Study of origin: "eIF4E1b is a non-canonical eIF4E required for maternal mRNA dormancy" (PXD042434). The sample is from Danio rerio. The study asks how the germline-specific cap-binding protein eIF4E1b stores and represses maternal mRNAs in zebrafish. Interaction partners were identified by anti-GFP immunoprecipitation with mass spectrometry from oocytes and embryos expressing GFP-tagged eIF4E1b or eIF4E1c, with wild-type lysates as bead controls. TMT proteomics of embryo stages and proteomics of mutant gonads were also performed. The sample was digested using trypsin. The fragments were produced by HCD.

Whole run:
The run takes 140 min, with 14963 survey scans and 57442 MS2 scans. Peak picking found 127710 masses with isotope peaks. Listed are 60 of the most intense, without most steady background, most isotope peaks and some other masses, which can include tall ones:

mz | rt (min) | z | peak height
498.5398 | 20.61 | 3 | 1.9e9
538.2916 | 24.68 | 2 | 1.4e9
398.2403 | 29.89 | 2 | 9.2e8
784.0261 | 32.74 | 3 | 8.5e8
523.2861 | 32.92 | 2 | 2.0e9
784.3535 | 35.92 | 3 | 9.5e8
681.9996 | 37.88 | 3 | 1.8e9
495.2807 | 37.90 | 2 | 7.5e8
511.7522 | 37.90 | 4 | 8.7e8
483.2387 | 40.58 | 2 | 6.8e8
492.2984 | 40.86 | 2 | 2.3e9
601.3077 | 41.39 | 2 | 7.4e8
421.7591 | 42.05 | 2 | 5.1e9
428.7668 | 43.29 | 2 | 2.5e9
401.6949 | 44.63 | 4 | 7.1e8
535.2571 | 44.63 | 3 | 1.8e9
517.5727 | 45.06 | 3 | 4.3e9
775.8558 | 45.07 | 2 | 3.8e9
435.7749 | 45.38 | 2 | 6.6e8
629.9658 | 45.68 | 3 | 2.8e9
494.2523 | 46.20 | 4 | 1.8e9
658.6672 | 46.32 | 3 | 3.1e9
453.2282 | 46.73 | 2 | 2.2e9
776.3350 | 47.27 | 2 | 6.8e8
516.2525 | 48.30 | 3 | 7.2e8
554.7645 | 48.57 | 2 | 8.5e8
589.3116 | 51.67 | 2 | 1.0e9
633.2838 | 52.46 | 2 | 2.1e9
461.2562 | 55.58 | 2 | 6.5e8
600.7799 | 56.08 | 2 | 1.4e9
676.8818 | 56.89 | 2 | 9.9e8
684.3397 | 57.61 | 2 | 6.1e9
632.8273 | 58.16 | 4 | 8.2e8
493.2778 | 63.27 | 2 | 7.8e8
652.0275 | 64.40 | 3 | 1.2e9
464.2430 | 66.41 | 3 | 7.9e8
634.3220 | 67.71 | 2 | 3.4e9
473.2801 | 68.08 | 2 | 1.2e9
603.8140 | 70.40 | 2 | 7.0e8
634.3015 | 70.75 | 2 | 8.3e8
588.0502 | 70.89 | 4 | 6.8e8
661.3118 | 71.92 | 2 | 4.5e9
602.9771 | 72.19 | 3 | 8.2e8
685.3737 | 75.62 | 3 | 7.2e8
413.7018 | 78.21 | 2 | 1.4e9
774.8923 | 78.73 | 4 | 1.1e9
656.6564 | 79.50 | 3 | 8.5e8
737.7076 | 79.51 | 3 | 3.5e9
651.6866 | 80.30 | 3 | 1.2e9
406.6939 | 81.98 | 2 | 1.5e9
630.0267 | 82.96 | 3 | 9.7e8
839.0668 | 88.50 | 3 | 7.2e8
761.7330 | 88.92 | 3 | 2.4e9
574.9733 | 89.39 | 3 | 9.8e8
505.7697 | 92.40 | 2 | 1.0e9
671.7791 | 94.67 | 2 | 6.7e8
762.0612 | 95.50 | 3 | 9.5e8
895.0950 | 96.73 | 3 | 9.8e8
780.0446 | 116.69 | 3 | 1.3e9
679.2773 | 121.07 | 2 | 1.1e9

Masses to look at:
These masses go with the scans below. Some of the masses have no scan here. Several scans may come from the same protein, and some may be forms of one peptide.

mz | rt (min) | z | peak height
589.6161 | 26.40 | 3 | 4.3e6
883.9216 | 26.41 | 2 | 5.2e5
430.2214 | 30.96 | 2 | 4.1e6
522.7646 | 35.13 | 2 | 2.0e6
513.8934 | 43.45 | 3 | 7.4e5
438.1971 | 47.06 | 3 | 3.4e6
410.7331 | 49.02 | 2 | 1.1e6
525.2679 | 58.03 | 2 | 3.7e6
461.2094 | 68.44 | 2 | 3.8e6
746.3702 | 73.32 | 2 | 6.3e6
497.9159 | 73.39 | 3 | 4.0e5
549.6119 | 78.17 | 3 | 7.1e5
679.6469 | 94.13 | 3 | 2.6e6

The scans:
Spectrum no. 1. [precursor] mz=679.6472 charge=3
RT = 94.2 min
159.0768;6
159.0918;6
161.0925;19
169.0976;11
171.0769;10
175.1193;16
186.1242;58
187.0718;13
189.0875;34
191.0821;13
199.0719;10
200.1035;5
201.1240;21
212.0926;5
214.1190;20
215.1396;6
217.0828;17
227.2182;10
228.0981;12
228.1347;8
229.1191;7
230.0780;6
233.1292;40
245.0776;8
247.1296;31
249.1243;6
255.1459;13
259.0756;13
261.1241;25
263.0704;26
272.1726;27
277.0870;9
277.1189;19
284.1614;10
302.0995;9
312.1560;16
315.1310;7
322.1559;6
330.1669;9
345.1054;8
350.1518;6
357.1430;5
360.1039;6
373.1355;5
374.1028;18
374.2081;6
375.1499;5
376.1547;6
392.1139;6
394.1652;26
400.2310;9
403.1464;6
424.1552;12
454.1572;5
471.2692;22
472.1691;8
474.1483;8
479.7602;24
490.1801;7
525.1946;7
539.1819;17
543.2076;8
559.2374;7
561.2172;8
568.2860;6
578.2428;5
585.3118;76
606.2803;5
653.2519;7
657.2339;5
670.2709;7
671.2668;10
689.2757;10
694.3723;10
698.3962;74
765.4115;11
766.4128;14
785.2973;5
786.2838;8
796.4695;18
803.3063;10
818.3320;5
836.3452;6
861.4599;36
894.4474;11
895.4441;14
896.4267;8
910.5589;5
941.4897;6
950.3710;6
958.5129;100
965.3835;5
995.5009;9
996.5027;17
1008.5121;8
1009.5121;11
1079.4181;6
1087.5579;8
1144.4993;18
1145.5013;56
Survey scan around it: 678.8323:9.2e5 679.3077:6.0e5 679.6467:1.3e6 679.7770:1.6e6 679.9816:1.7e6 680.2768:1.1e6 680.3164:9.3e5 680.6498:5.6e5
Peak annotations:
y1 +R	175.1193
y2 +P	272.1726
y3 +Q	400.2310
y4 +A	471.2692
y5 +N	585.3118
y6 +L	698.3962
y7 +Y	861.4599
y8 +P	958.5129
y8²⁺	479.7602
y9 +E	1087.5579
b2 +DT	217.0828
b3 +L	330.1669
b5 +ND	559.2374
b7 +DE	803.3063
b8 +F	950.3710
b9 +E	1079.4181
y2-NH3	255.1459
y5-NH3	568.2860
y8-NH3	941.4897
b2-H2O	199.0719
b3-H2O	312.1560
b6-NH3	657.2339
b7-H2O	785.2973
b7-NH3	786.2838
a2	189.0875
internal NDD	345.1054
internal DDE	360.1039
internal PYL	374.2081
internal NDDE	474.1483
Suggested sequence: DTLNDDEFEPYLNAQPR
Certainty: confident
Source protein: YTH domain-containing family protein 2 (ythdf2, E7F1H9)
Probably co-isolated: STGEDAQFEM[+15.9949]DI, 2+, precursor 679.78. Ions: y2 247.1296, b4 375.1499, y3 394.1652, b5 490.1801, b6 561.2172, b7 689.2757, b8 836.3452, b9 965.3835

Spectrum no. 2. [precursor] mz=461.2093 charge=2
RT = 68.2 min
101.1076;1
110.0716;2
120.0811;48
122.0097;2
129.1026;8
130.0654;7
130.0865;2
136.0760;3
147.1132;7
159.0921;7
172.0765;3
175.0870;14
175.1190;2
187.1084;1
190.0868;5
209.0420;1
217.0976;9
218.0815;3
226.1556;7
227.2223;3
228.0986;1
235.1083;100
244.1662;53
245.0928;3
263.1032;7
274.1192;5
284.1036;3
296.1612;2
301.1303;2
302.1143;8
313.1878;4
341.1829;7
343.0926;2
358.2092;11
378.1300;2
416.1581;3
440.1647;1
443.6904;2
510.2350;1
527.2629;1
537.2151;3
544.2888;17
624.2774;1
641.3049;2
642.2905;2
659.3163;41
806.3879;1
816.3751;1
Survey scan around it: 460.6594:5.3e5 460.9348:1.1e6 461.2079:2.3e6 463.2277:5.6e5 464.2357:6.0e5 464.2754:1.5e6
Peak annotations:
y1 +K	147.1132
y2 +P	244.1662
y3 +N	358.2092
y4 +W	544.2888
y5 +D	659.3163
y6 +F	806.3879
b2 +DF	263.1032
b3 +D	378.1300
y1-H2O	129.1026
y1-NH3	130.0865
y2-H2O	226.1556
y3-NH3	341.1829
y4-NH3	527.2629
y5-H2O	641.3049
y5-NH3	642.2905
b2-H2O	245.0928
a2	235.1083
internal DW-CO	274.1192
internal WN	301.1303
internal DW	302.1143
internal DWN	416.1581
imm. K	101.1076
imm. F	120.0811
imm. W	159.0921
Suggested sequence: DFDWNPK
Certainty: confident
Source protein: YTH domain-containing family protein 2 (ythdf2, E7F1H9)

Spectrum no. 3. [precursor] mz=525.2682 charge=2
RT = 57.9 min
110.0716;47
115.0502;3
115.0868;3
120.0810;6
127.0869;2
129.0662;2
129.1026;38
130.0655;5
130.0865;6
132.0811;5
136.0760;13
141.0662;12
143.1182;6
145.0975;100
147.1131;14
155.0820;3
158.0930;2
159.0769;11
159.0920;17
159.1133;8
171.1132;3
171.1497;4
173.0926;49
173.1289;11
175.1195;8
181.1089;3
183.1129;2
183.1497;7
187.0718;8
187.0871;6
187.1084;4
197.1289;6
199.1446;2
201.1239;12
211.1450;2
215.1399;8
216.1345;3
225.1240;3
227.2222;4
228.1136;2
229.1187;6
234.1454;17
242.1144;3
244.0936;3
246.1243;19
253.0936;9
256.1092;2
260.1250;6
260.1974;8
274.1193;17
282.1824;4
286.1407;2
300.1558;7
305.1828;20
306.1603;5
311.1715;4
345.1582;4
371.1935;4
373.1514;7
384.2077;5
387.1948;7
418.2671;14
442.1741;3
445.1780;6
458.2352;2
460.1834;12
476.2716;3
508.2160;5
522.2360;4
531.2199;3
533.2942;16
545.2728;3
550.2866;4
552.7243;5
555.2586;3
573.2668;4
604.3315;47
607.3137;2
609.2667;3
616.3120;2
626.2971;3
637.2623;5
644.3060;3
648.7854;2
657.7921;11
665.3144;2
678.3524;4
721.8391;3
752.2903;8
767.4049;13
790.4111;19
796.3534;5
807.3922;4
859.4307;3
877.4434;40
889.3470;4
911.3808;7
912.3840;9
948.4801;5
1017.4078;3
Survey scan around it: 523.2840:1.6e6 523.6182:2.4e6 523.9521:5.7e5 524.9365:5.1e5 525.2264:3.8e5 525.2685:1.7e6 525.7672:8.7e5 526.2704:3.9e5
Peak annotations:
y1 +K	147.1131
y2 +S	234.1454
y3 +A	305.1828
y4 +I	418.2671
y5 +D	533.2942
y6 +A	604.3315
y7 +W	790.4111
y8 +S	877.4434
y9 +A	948.4801
b2 +TA	173.0926
b3 +S	260.1250
y1-H2O	129.1026
y1-NH3	130.0865
y2-H2O	216.1345
y7-NH3²⁺	387.1948
y8-H2O	859.4307
b2-H2O	155.0820
b3-H2O	242.1144
a2	145.0975
internal AS-H2O	141.0662
internal AS	159.0769
internal AD	187.0718
internal DI-CO	201.1239
internal DI	229.1187
internal SW-CO	246.1243
internal SW-H2O	256.1092
internal SW	274.1193
internal ADI	300.1558
internal ASW	345.1582
internal ADIA	371.1935
internal WAD	373.1514
internal SWAD	460.1834
imm. W	159.0920
Suggested sequence: TASWADIASK
Certainty: confident
Source protein: YTH domain-containing family protein 2 (ythdf2, E7F1H9)

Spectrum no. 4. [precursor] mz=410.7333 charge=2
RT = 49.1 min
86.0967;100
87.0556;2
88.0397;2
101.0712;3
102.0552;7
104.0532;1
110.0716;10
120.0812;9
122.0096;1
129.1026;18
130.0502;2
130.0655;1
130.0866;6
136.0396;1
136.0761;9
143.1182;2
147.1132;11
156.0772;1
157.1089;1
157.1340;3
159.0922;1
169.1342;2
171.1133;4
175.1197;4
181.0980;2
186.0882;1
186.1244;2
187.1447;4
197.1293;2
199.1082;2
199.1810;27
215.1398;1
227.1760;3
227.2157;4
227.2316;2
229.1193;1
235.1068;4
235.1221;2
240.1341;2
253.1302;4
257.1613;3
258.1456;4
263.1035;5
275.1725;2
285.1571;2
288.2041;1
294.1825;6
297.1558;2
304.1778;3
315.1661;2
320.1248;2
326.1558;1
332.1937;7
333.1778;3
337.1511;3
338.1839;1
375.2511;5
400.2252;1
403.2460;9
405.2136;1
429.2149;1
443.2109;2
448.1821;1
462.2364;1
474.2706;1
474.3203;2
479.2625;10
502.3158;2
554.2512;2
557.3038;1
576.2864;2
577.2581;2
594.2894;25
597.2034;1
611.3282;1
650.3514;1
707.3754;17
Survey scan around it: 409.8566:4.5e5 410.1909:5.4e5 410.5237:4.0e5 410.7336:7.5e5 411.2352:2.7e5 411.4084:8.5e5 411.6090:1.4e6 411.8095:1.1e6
Peak annotations:
y1 +K	147.1132
y2 +Q	275.1725
y3 +G	332.1937
y4 +F	479.2625
y4²⁺	240.1341
y5 +D	594.2894
y6 +I	707.3754
b2 +LI	227.1760
y1-H2O	129.1026
y1-NH3	130.0866
y2-H2O	257.1613
y2-NH3	258.1456
y3-NH3	315.1661
y4-NH3	462.2364
y5-NH3	577.2581
a2	199.1810
internal GQ	186.0882
internal ID	229.1193
internal DF-CO	235.1068
internal DF	263.1035
internal DFG	320.1248
internal DFGQ	448.1821
imm. L/I	86.0967
imm. D	88.0397
imm. Q	101.0712
imm. F	120.0812
Suggested sequence: LIDFGQK
Certainty: fairly confident
Source protein: Uncharacterized protein isoform X1 (zgc:64012, A0AC58I461)

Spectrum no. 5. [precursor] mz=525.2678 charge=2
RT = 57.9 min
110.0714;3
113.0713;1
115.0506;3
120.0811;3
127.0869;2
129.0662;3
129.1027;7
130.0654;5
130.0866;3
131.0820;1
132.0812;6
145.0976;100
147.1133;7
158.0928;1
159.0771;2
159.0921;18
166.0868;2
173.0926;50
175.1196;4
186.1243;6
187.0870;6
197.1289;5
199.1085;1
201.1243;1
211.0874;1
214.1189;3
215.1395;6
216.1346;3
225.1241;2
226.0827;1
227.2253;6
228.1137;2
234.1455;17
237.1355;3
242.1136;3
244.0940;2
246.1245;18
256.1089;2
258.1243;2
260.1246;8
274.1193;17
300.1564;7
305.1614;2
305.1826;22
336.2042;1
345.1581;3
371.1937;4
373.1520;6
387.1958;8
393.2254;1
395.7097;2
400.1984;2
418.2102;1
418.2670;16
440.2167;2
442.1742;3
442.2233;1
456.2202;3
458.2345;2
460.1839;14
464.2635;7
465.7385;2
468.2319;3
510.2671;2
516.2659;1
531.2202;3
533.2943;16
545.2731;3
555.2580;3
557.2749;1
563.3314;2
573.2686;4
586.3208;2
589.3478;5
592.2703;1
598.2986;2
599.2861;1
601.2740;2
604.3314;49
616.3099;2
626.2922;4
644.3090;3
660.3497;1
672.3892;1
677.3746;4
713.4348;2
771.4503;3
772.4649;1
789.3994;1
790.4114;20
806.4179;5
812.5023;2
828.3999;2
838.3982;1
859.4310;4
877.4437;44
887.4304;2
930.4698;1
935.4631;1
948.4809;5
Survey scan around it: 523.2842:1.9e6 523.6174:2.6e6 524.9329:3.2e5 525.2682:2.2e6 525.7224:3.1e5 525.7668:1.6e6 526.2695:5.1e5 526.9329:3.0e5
Same precursor as scan 3 and at about the same time. Recurring here: that scan's y2, y3, y4, y5, y6, y7, y8 and y9.
Peak annotations:
y1 +K	147.1133
y2 +S	234.1455
y3 +A	305.1826
y4 +I	418.2670
y5 +D	533.2943
y6 +A	604.3314
y7 +W	790.4114
y7²⁺	395.7097
y8 +S	877.4437
y9 +A	948.4809
b2 +TA	173.0926
b3 +S	260.1246
y1-H2O	129.1027
y1-NH3	130.0866
y2-H2O	216.1346
y6-H2O	586.3208
y7-NH3²⁺	387.1958
y8-H2O	859.4310
y9-H2O	930.4698
y9-H2O²⁺	465.7385
b3-H2O	242.1136
a2	145.0976
prec-H2O²⁺	516.2659
internal AS-CO	131.0820
internal AS	159.0771
internal SW-CO	246.1245
internal SW-H2O	256.1089
internal WA	258.1243
internal SW	274.1193
internal ADI	300.1564
internal ASW	345.1581
internal ADIA	371.1937
internal WAD	373.1520
internal SWAD	460.1839
imm. W	159.0921
Suggested sequence: TASWADIASK
Certainty: confident
Source protein: YTH domain-containing family protein 2 (ythdf2, E7F1H9)

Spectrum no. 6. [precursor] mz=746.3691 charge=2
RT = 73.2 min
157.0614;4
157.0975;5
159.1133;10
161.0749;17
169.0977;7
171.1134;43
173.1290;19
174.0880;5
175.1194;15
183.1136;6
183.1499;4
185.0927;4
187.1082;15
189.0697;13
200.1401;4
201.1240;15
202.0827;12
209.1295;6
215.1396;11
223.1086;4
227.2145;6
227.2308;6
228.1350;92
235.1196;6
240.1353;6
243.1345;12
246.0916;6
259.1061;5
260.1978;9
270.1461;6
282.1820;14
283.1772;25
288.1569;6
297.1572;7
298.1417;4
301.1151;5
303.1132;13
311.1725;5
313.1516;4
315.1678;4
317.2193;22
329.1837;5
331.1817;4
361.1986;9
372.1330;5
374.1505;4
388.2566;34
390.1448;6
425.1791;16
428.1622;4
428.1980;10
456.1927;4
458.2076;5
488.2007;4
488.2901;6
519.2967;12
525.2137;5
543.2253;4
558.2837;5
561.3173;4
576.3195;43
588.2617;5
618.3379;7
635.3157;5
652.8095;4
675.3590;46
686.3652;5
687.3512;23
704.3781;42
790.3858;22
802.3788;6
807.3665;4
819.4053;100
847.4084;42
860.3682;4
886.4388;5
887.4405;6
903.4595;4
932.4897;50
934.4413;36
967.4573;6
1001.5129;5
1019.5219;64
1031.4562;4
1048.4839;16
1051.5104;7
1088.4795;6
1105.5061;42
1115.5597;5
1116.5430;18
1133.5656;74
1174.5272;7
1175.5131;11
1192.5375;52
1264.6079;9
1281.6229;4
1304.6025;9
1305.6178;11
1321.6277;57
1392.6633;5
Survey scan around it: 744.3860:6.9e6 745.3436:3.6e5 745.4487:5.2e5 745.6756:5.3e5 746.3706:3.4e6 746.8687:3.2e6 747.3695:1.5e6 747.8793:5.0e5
Peak annotations:
y2 +LK	260.1978
y3 +G	317.2193
y4 +A	388.2566
y5 +M	519.2967
y6 +G	576.3195
y7 +Q	704.3781
y8 +D	819.4053
y9 +L	932.4897
y10 +S	1019.5219
y11 +N	1133.5656
y12 +M	1264.6079
y13 +G	1321.6277
b2 +AV	171.1134
b3 +G	228.1350
b12	1175.5131
y7-NH3	687.3512
y8-NH3	802.3788
y10-H2O	1001.5129
y11-H2O	1115.5597
y11-NH3	1116.5430
y11-H2O²⁺	558.2837
y13-NH3	1304.6025
y13-NH3²⁺	652.8095
b5-NH3	456.1927
b6-NH3	543.2253
a3	200.1401
internal VG	157.0975
internal GM-CO	161.0749
internal SL-CO	173.1290
internal NS-CO	174.0880
internal SL-H2O	183.1136
internal GM	189.0697
internal SL	201.1240
internal NS	202.0827
internal MN	246.0916
internal NSL-H2O	297.1572
internal DQG	301.1151
internal GMN	303.1132
internal NSL	315.1678
internal GMNS	390.1448
Suggested sequence: AVGMNSLDQGMAGLK
Certainty: confident
Source protein: YTH domain-containing family protein 2 (ythdf2, E7F1H9)

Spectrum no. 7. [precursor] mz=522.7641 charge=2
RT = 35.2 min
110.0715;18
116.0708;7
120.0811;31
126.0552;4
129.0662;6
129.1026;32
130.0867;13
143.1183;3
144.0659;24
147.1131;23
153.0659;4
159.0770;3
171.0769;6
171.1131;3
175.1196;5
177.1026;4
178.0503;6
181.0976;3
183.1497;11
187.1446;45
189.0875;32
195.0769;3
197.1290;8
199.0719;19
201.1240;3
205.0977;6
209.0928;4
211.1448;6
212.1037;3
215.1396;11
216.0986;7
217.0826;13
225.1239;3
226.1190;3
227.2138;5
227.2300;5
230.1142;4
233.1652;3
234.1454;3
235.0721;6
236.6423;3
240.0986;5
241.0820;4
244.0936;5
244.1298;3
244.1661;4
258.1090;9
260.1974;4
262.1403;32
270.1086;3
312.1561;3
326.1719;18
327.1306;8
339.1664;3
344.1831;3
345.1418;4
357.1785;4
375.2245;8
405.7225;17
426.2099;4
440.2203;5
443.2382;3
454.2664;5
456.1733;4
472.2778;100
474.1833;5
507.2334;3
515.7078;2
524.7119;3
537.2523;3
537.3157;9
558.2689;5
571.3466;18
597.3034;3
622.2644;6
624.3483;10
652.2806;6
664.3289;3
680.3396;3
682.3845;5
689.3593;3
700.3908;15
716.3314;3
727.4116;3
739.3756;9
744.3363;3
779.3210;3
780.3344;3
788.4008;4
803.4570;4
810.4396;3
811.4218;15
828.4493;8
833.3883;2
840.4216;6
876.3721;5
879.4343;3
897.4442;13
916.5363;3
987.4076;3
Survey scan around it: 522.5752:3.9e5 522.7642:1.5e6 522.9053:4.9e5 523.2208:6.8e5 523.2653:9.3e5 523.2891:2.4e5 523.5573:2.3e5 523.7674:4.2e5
Peak annotations:
y1 +K	147.1131
y2 +D	262.1403
y3 +L	375.2245
y4 +P	472.2778
y4²⁺	236.6423
y5 +V	571.3466
y6 +E	700.3908
y7 +Q	828.4493
b2 +DT	217.0826
b3 +Q	345.1418
b4 +E	474.1833
y1-H2O	129.1026
y1-NH3	130.0867
y2-H2O	244.1298
y4-H2O	454.2664
y6-H2O	682.3845
y7-H2O	810.4396
y7-NH3	811.4218
y7-H2O²⁺	405.7225
b2-H2O	199.0719
b3-H2O	327.1306
b4-H2O	456.1733
a2	189.0875
internal PL-CO	183.1497
internal VP	197.1290
internal PL	211.1448
internal TQ-H2O	212.1037
internal TQ	230.1142
internal QE-H2O	240.0986
internal QE	258.1090
internal EVP	326.1719
internal QEV-H2O	339.1664
internal QEV	357.1785
Suggested sequence: DTQEVPLDK
Certainty: confident
Source protein: YTH domain-containing family protein 2 (ythdf2, E7F1H9)

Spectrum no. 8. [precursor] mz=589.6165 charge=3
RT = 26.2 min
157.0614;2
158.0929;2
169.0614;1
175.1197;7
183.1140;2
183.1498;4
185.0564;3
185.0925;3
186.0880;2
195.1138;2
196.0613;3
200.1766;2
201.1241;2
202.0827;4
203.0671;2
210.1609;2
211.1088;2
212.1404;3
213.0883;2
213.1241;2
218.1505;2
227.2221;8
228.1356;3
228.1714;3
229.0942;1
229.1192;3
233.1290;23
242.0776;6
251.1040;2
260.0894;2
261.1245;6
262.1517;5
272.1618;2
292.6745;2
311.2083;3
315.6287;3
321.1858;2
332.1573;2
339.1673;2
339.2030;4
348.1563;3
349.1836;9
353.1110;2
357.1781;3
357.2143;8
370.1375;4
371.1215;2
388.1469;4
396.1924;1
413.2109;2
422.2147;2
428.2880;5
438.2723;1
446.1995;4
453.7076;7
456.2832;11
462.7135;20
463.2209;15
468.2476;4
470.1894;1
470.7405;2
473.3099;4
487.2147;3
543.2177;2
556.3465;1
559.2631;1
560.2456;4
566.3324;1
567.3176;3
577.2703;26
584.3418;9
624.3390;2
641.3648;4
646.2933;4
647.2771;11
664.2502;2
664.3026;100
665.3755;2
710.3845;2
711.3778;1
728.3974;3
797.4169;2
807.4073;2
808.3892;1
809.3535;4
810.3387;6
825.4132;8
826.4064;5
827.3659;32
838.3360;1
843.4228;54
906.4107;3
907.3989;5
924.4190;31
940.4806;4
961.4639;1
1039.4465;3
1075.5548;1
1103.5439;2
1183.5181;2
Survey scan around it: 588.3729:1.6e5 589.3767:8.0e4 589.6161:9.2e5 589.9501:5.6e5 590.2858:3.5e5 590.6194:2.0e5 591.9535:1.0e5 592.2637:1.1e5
Peak annotations:
y1 +R	175.1197
y2 +S	262.1517
y3 +S	349.1836
y5 +NN	577.2703
y6 +S	664.3026
y7 +Y	827.3659
y8 +P	924.4190
y8²⁺	462.7135
y9 +D	1039.4465
b2 +KV	228.1714
b3 +E	357.2143
b4 +V	456.2832
b5 +Q	584.3418
b5²⁺	292.6745
b6 +G	641.3648
b6²⁺	321.1858
b7 +S	728.3974
b8 +D	843.4228
b8²⁺	422.2147
b9 +P	940.4806
b9²⁺	470.7405
b10 +Y	1103.5439
y1-NH3	158.0929
y3-NH3	332.1573
y4-NH3	446.1995
y5-H2O	559.2631
y5-NH3	560.2456
y6-H2O	646.2933
y6-NH3	647.2771
y7-H2O	809.3535
y7-NH3	810.3387
y8-H2O	906.4107
y8-NH3	907.3989
y8-H2O²⁺	453.7076
b2-H2O	210.1609
b3-H2O	339.2030
b4-H2O	438.2723
b5-H2O	566.3324
b5-NH3	567.3176
b6-NH3	624.3390
b7-H2O	710.3845
b8-H2O	825.4132
b8-H2O²⁺	413.2109
a2	200.1766
a4	428.2880
a5	556.3465
internal SD-H2O	185.0564
internal DP-CO	185.0925
internal QG	186.0880
internal VE-CO	201.1241
internal SN	202.0827
internal SD	203.0671
internal VE-H2O	211.1088
internal DP	213.0883
internal VQ	228.1356
internal NN	229.0942
internal VE	229.1192
internal PY-CO	233.1290
internal GSD-H2O	242.0776
internal YS	251.1040
internal GSD	260.0894
internal PY	261.1245
internal EVQ-H2O	339.1673
internal PYS	348.1563
internal EVQ	357.1781
internal QGSD	388.1469
Suggested sequence: KVEVQGSDPYSNNSSR
Certainty: confident
Source protein: YTH domain-containing family protein 2 (ythdf2, E7F1H9)

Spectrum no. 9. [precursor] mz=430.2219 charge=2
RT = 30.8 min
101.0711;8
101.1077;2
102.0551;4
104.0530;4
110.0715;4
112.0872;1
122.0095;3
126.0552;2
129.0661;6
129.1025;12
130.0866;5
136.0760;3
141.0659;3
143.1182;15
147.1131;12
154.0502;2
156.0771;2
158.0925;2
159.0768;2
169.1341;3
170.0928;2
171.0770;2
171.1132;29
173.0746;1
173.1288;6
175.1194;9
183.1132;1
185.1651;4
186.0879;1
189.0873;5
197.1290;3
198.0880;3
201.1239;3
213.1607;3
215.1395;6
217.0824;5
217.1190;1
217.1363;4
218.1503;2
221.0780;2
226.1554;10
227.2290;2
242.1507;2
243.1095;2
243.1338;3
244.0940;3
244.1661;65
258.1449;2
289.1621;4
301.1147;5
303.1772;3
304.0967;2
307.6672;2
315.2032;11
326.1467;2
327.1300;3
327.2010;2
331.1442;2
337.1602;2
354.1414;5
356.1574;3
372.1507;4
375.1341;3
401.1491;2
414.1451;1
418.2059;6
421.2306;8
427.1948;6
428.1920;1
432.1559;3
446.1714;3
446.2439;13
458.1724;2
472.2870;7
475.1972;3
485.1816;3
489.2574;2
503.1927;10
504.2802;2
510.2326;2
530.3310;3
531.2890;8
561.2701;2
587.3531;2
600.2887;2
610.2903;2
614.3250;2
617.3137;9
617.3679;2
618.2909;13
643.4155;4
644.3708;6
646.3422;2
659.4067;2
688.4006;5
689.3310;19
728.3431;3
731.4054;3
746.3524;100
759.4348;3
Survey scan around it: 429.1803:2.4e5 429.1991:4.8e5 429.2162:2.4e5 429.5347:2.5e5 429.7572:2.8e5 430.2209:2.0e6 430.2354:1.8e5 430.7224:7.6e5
Peak annotations:
y1 +K	147.1131
y2 +P	244.1661
y3 +A	315.2032
y4 +M	446.2439
y5 +D	561.2701
y6 +G	618.2909
y7 +A	689.3310
y8 +G	746.3524
b2 +IG	171.1132
b3 +A	242.1507
y1-H2O	129.1025
y1-NH3	130.0866
y2-H2O	226.1554
y8-H2O	728.3431
a2	143.1182
internal GA-CO	101.0711
internal GA	129.0661
internal GAG	186.0879
internal AGD	244.0940
internal GAGD	301.1147
internal GDM	304.0967
internal AGDM	375.1341
imm. K	101.1077
imm. M	104.0530
Suggested sequence: IGAGDMAPK
Certainty: confident
Source protein: YTH domain-containing family protein 2 (ythdf2, E7F1H9)

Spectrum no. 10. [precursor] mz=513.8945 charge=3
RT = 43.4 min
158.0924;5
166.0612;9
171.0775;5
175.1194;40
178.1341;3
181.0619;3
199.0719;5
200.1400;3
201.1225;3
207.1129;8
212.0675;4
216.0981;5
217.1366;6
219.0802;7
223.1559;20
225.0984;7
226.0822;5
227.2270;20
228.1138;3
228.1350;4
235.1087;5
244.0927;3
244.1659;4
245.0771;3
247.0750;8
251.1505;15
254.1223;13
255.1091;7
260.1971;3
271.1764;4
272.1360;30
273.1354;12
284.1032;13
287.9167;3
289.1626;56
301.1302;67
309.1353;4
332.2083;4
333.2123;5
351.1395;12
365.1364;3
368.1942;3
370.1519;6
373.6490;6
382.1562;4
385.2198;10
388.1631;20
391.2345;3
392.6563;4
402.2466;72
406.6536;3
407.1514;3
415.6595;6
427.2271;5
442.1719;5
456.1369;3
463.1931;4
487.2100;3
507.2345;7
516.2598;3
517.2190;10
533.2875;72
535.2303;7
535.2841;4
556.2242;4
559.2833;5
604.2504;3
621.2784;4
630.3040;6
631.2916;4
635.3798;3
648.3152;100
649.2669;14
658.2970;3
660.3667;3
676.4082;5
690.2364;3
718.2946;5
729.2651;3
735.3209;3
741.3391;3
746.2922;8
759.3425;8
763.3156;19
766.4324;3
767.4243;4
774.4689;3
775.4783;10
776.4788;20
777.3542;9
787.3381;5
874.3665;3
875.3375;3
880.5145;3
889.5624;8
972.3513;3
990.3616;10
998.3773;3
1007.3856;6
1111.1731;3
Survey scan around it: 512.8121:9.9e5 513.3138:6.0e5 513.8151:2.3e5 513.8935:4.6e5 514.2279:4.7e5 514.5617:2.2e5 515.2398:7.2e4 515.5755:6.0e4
Peak annotations:
y1 +R	175.1194
y2 +N	289.1626
y3 +I	402.2466
y4 +M	533.2875
y5 +D	648.3152
y6 +E	777.3542
b2 +YH	301.1302
b3 +S	388.1631
b4 +F	535.2303
b6 +NN	763.3156
b8 +ED	1007.3856
y1-NH3	158.0924
y2-NH3	272.1360
y3-NH3	385.2198
y4-NH3	516.2598
y5-H2O	630.3040
y5-NH3	631.2916
y6-H2O	759.3425
y7-NH3	874.3665
b3-H2O	370.1519
b4-H2O	517.2190
b6-NH3	746.2922
b6-NH3²⁺	373.6490
b7-NH3	875.3375
b8-NH3	990.3616
a2	273.1354
a4	507.2345
a6	735.3209
internal IN-CO	200.1400
internal SF-CO	207.1129
internal NE-CO	216.0981
internal DM-CO	219.0802
internal HS	225.0984
internal NE-H2O	226.0822
internal IN	228.1350
internal SF	235.1087
internal NE	244.0927
internal ED	245.0771
internal DM	247.0750
internal SFNN	463.1931
Suggested sequence: YHSFNNEDMINR
Certainty: confident
Source protein: Uncharacterized protein isoform X1 (zgc:64012, A0AC58I461)

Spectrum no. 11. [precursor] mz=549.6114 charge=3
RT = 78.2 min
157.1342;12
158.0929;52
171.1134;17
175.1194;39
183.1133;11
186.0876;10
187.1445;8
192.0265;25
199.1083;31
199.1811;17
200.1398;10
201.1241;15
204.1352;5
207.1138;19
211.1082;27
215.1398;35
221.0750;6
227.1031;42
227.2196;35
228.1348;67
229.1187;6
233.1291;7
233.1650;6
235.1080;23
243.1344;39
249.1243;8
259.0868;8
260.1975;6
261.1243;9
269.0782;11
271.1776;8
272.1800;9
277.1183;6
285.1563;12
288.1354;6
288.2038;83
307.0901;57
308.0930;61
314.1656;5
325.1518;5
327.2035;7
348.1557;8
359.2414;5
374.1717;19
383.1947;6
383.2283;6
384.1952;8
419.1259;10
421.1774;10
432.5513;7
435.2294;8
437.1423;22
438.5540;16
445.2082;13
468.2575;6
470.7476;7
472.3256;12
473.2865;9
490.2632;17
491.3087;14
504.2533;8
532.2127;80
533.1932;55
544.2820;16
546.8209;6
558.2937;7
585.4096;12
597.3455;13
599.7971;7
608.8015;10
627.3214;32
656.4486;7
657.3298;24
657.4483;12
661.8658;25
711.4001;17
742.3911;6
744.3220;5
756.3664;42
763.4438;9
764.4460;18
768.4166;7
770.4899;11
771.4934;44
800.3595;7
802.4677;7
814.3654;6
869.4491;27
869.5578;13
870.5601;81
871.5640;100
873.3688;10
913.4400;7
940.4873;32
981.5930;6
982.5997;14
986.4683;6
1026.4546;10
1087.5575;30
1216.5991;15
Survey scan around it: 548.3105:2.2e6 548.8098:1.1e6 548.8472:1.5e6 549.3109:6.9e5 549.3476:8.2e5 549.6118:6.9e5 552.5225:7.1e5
Peak annotations:
y1 +R	175.1194
y2 +L	288.2038
y4 +SD	490.2632
y5 +H	627.3214
y5²⁺	314.1656
y6 +E	756.3664
y7 +I	869.4491
y7²⁺	435.2294
y8 +A	940.4873
y8²⁺	470.7476
y9 +F	1087.5575
y9²⁺	544.2820
y10 +E	1216.5991
y10²⁺	608.8015
y11²⁺ +P	657.3298
y11³⁺	438.5540
b2 +GL	171.1134
y1-NH3	158.0929
y2-NH3	271.1776
y10-H2O²⁺	599.7971
internal EFA	348.1557
internal PEF	374.1717
internal PEFA	445.2082
internal PEFAI	558.2937
Suggested sequence: GLYPEFAIEHSDLR
Certainty: confident
Source protein: Uncharacterized protein isoform X1 (zgc:64012, A0AC58I461)

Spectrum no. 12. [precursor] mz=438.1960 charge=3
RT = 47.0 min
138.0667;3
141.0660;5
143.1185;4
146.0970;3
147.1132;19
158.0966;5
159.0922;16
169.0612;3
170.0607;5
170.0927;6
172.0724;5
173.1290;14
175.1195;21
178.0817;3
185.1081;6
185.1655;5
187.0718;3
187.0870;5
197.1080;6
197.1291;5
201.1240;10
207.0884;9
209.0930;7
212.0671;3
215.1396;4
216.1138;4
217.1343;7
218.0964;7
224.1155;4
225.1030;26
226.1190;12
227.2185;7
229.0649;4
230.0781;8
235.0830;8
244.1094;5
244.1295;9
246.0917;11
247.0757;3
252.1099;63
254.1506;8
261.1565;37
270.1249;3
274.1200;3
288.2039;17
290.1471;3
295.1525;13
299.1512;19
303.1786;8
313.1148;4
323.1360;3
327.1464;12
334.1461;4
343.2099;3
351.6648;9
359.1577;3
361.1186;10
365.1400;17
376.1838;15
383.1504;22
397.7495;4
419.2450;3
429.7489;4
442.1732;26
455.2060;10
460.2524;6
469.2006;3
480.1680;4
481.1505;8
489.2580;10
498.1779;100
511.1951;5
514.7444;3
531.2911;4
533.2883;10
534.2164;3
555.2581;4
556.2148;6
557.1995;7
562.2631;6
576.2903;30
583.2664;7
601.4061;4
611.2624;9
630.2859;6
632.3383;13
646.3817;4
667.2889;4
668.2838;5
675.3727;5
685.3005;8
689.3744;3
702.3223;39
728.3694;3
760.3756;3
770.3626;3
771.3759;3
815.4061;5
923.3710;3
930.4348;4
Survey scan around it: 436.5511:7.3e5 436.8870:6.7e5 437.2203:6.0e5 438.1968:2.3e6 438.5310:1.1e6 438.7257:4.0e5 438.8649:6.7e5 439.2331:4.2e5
Peak annotations:
y1 +K	147.1132
y2 +N	261.1565
y3 +D	376.1838
y4 +W	562.2631
y6 +GT[-18.0106]	702.3223
y6²⁺	351.6648
y7 +I	815.4061
y8 +D	930.4348
b2 +HN	252.1099
b3 +M	383.1504
b4 +D	498.1779
b5 +I	611.2624
b6 +G	668.2838
b8²⁺ +T[-18.0106]W	469.2006
y2-NH3	244.1295
y3-NH3	359.1577
y6-NH3	685.3005
b2-NH3	235.0830
b3-H2O	365.1400
b4-H2O	480.1680
b4-NH3	481.1505
a2	224.1155
a5	583.2664
internal GT[-18.0106]	141.0660
internal NM-CO	218.0964
internal DN	230.0781
internal NM	246.0917
internal MD	247.0757
internal IGT[-18.0106]	254.1506
internal T[-18.0106]W	270.1249
internal GT[-18.0106]W	327.1464
internal NMD	361.1186
internal GT[-18.0106]WD	442.1732
imm. W	159.0922
Suggested sequence: HNMDIGT[-18.0106]WDNK
Certainty: fairly confident
Source protein: YTH domain-containing family protein 2 (ythdf2, E7F1H9)

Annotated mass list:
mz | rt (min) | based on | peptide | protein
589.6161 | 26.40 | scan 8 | KVEVQGSDPYSNNSSR | ythdf2
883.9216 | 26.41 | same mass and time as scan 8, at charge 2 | KVEVQGSDPYSNNSSR | ythdf2
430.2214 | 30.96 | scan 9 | IGAGDMAPK | ythdf2
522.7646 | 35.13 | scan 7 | DTQEVPLDK | ythdf2
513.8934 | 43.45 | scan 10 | YHSFNNEDMINR | Uncharacterized protein isoform X1 (A0AC58I461)
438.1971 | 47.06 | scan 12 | HNMDIGT[-18.0106]WDNK | ythdf2
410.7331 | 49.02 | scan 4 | LIDFGQK | Uncharacterized protein isoform X1 (A0AC58I461)
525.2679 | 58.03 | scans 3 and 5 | TASWADIASK | ythdf2
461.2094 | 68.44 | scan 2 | DFDWNPK | ythdf2
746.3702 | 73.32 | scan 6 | AVGMNSLDQGMAGLK | ythdf2
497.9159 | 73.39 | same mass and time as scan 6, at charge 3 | AVGMNSLDQGMAGLK | ythdf2
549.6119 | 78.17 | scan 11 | GLYPEFAIEHSDLR | Uncharacterized protein isoform X1 (A0AC58I461)
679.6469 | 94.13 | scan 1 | DTLNDDEFEPYLNAQPR | ythdf2

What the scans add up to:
- Scans 1, 2, 3, 5, 6, 7, 8, 9 and 12: 8 peptides of YTH domain-containing family protein 2 (ythdf2, E7F1H9). These scans cover residues 27-43, 180-203, 233-242, 268-278, 415-421, 541-549 and 585-600 of its 613 residues.
- Scans 4, 10 and 11: 3 peptides of Uncharacterized protein isoform X1 (zgc:64012, A0AC58I461). These scans cover residues 57-70, 225-236 and 279-285 of its 311 residues.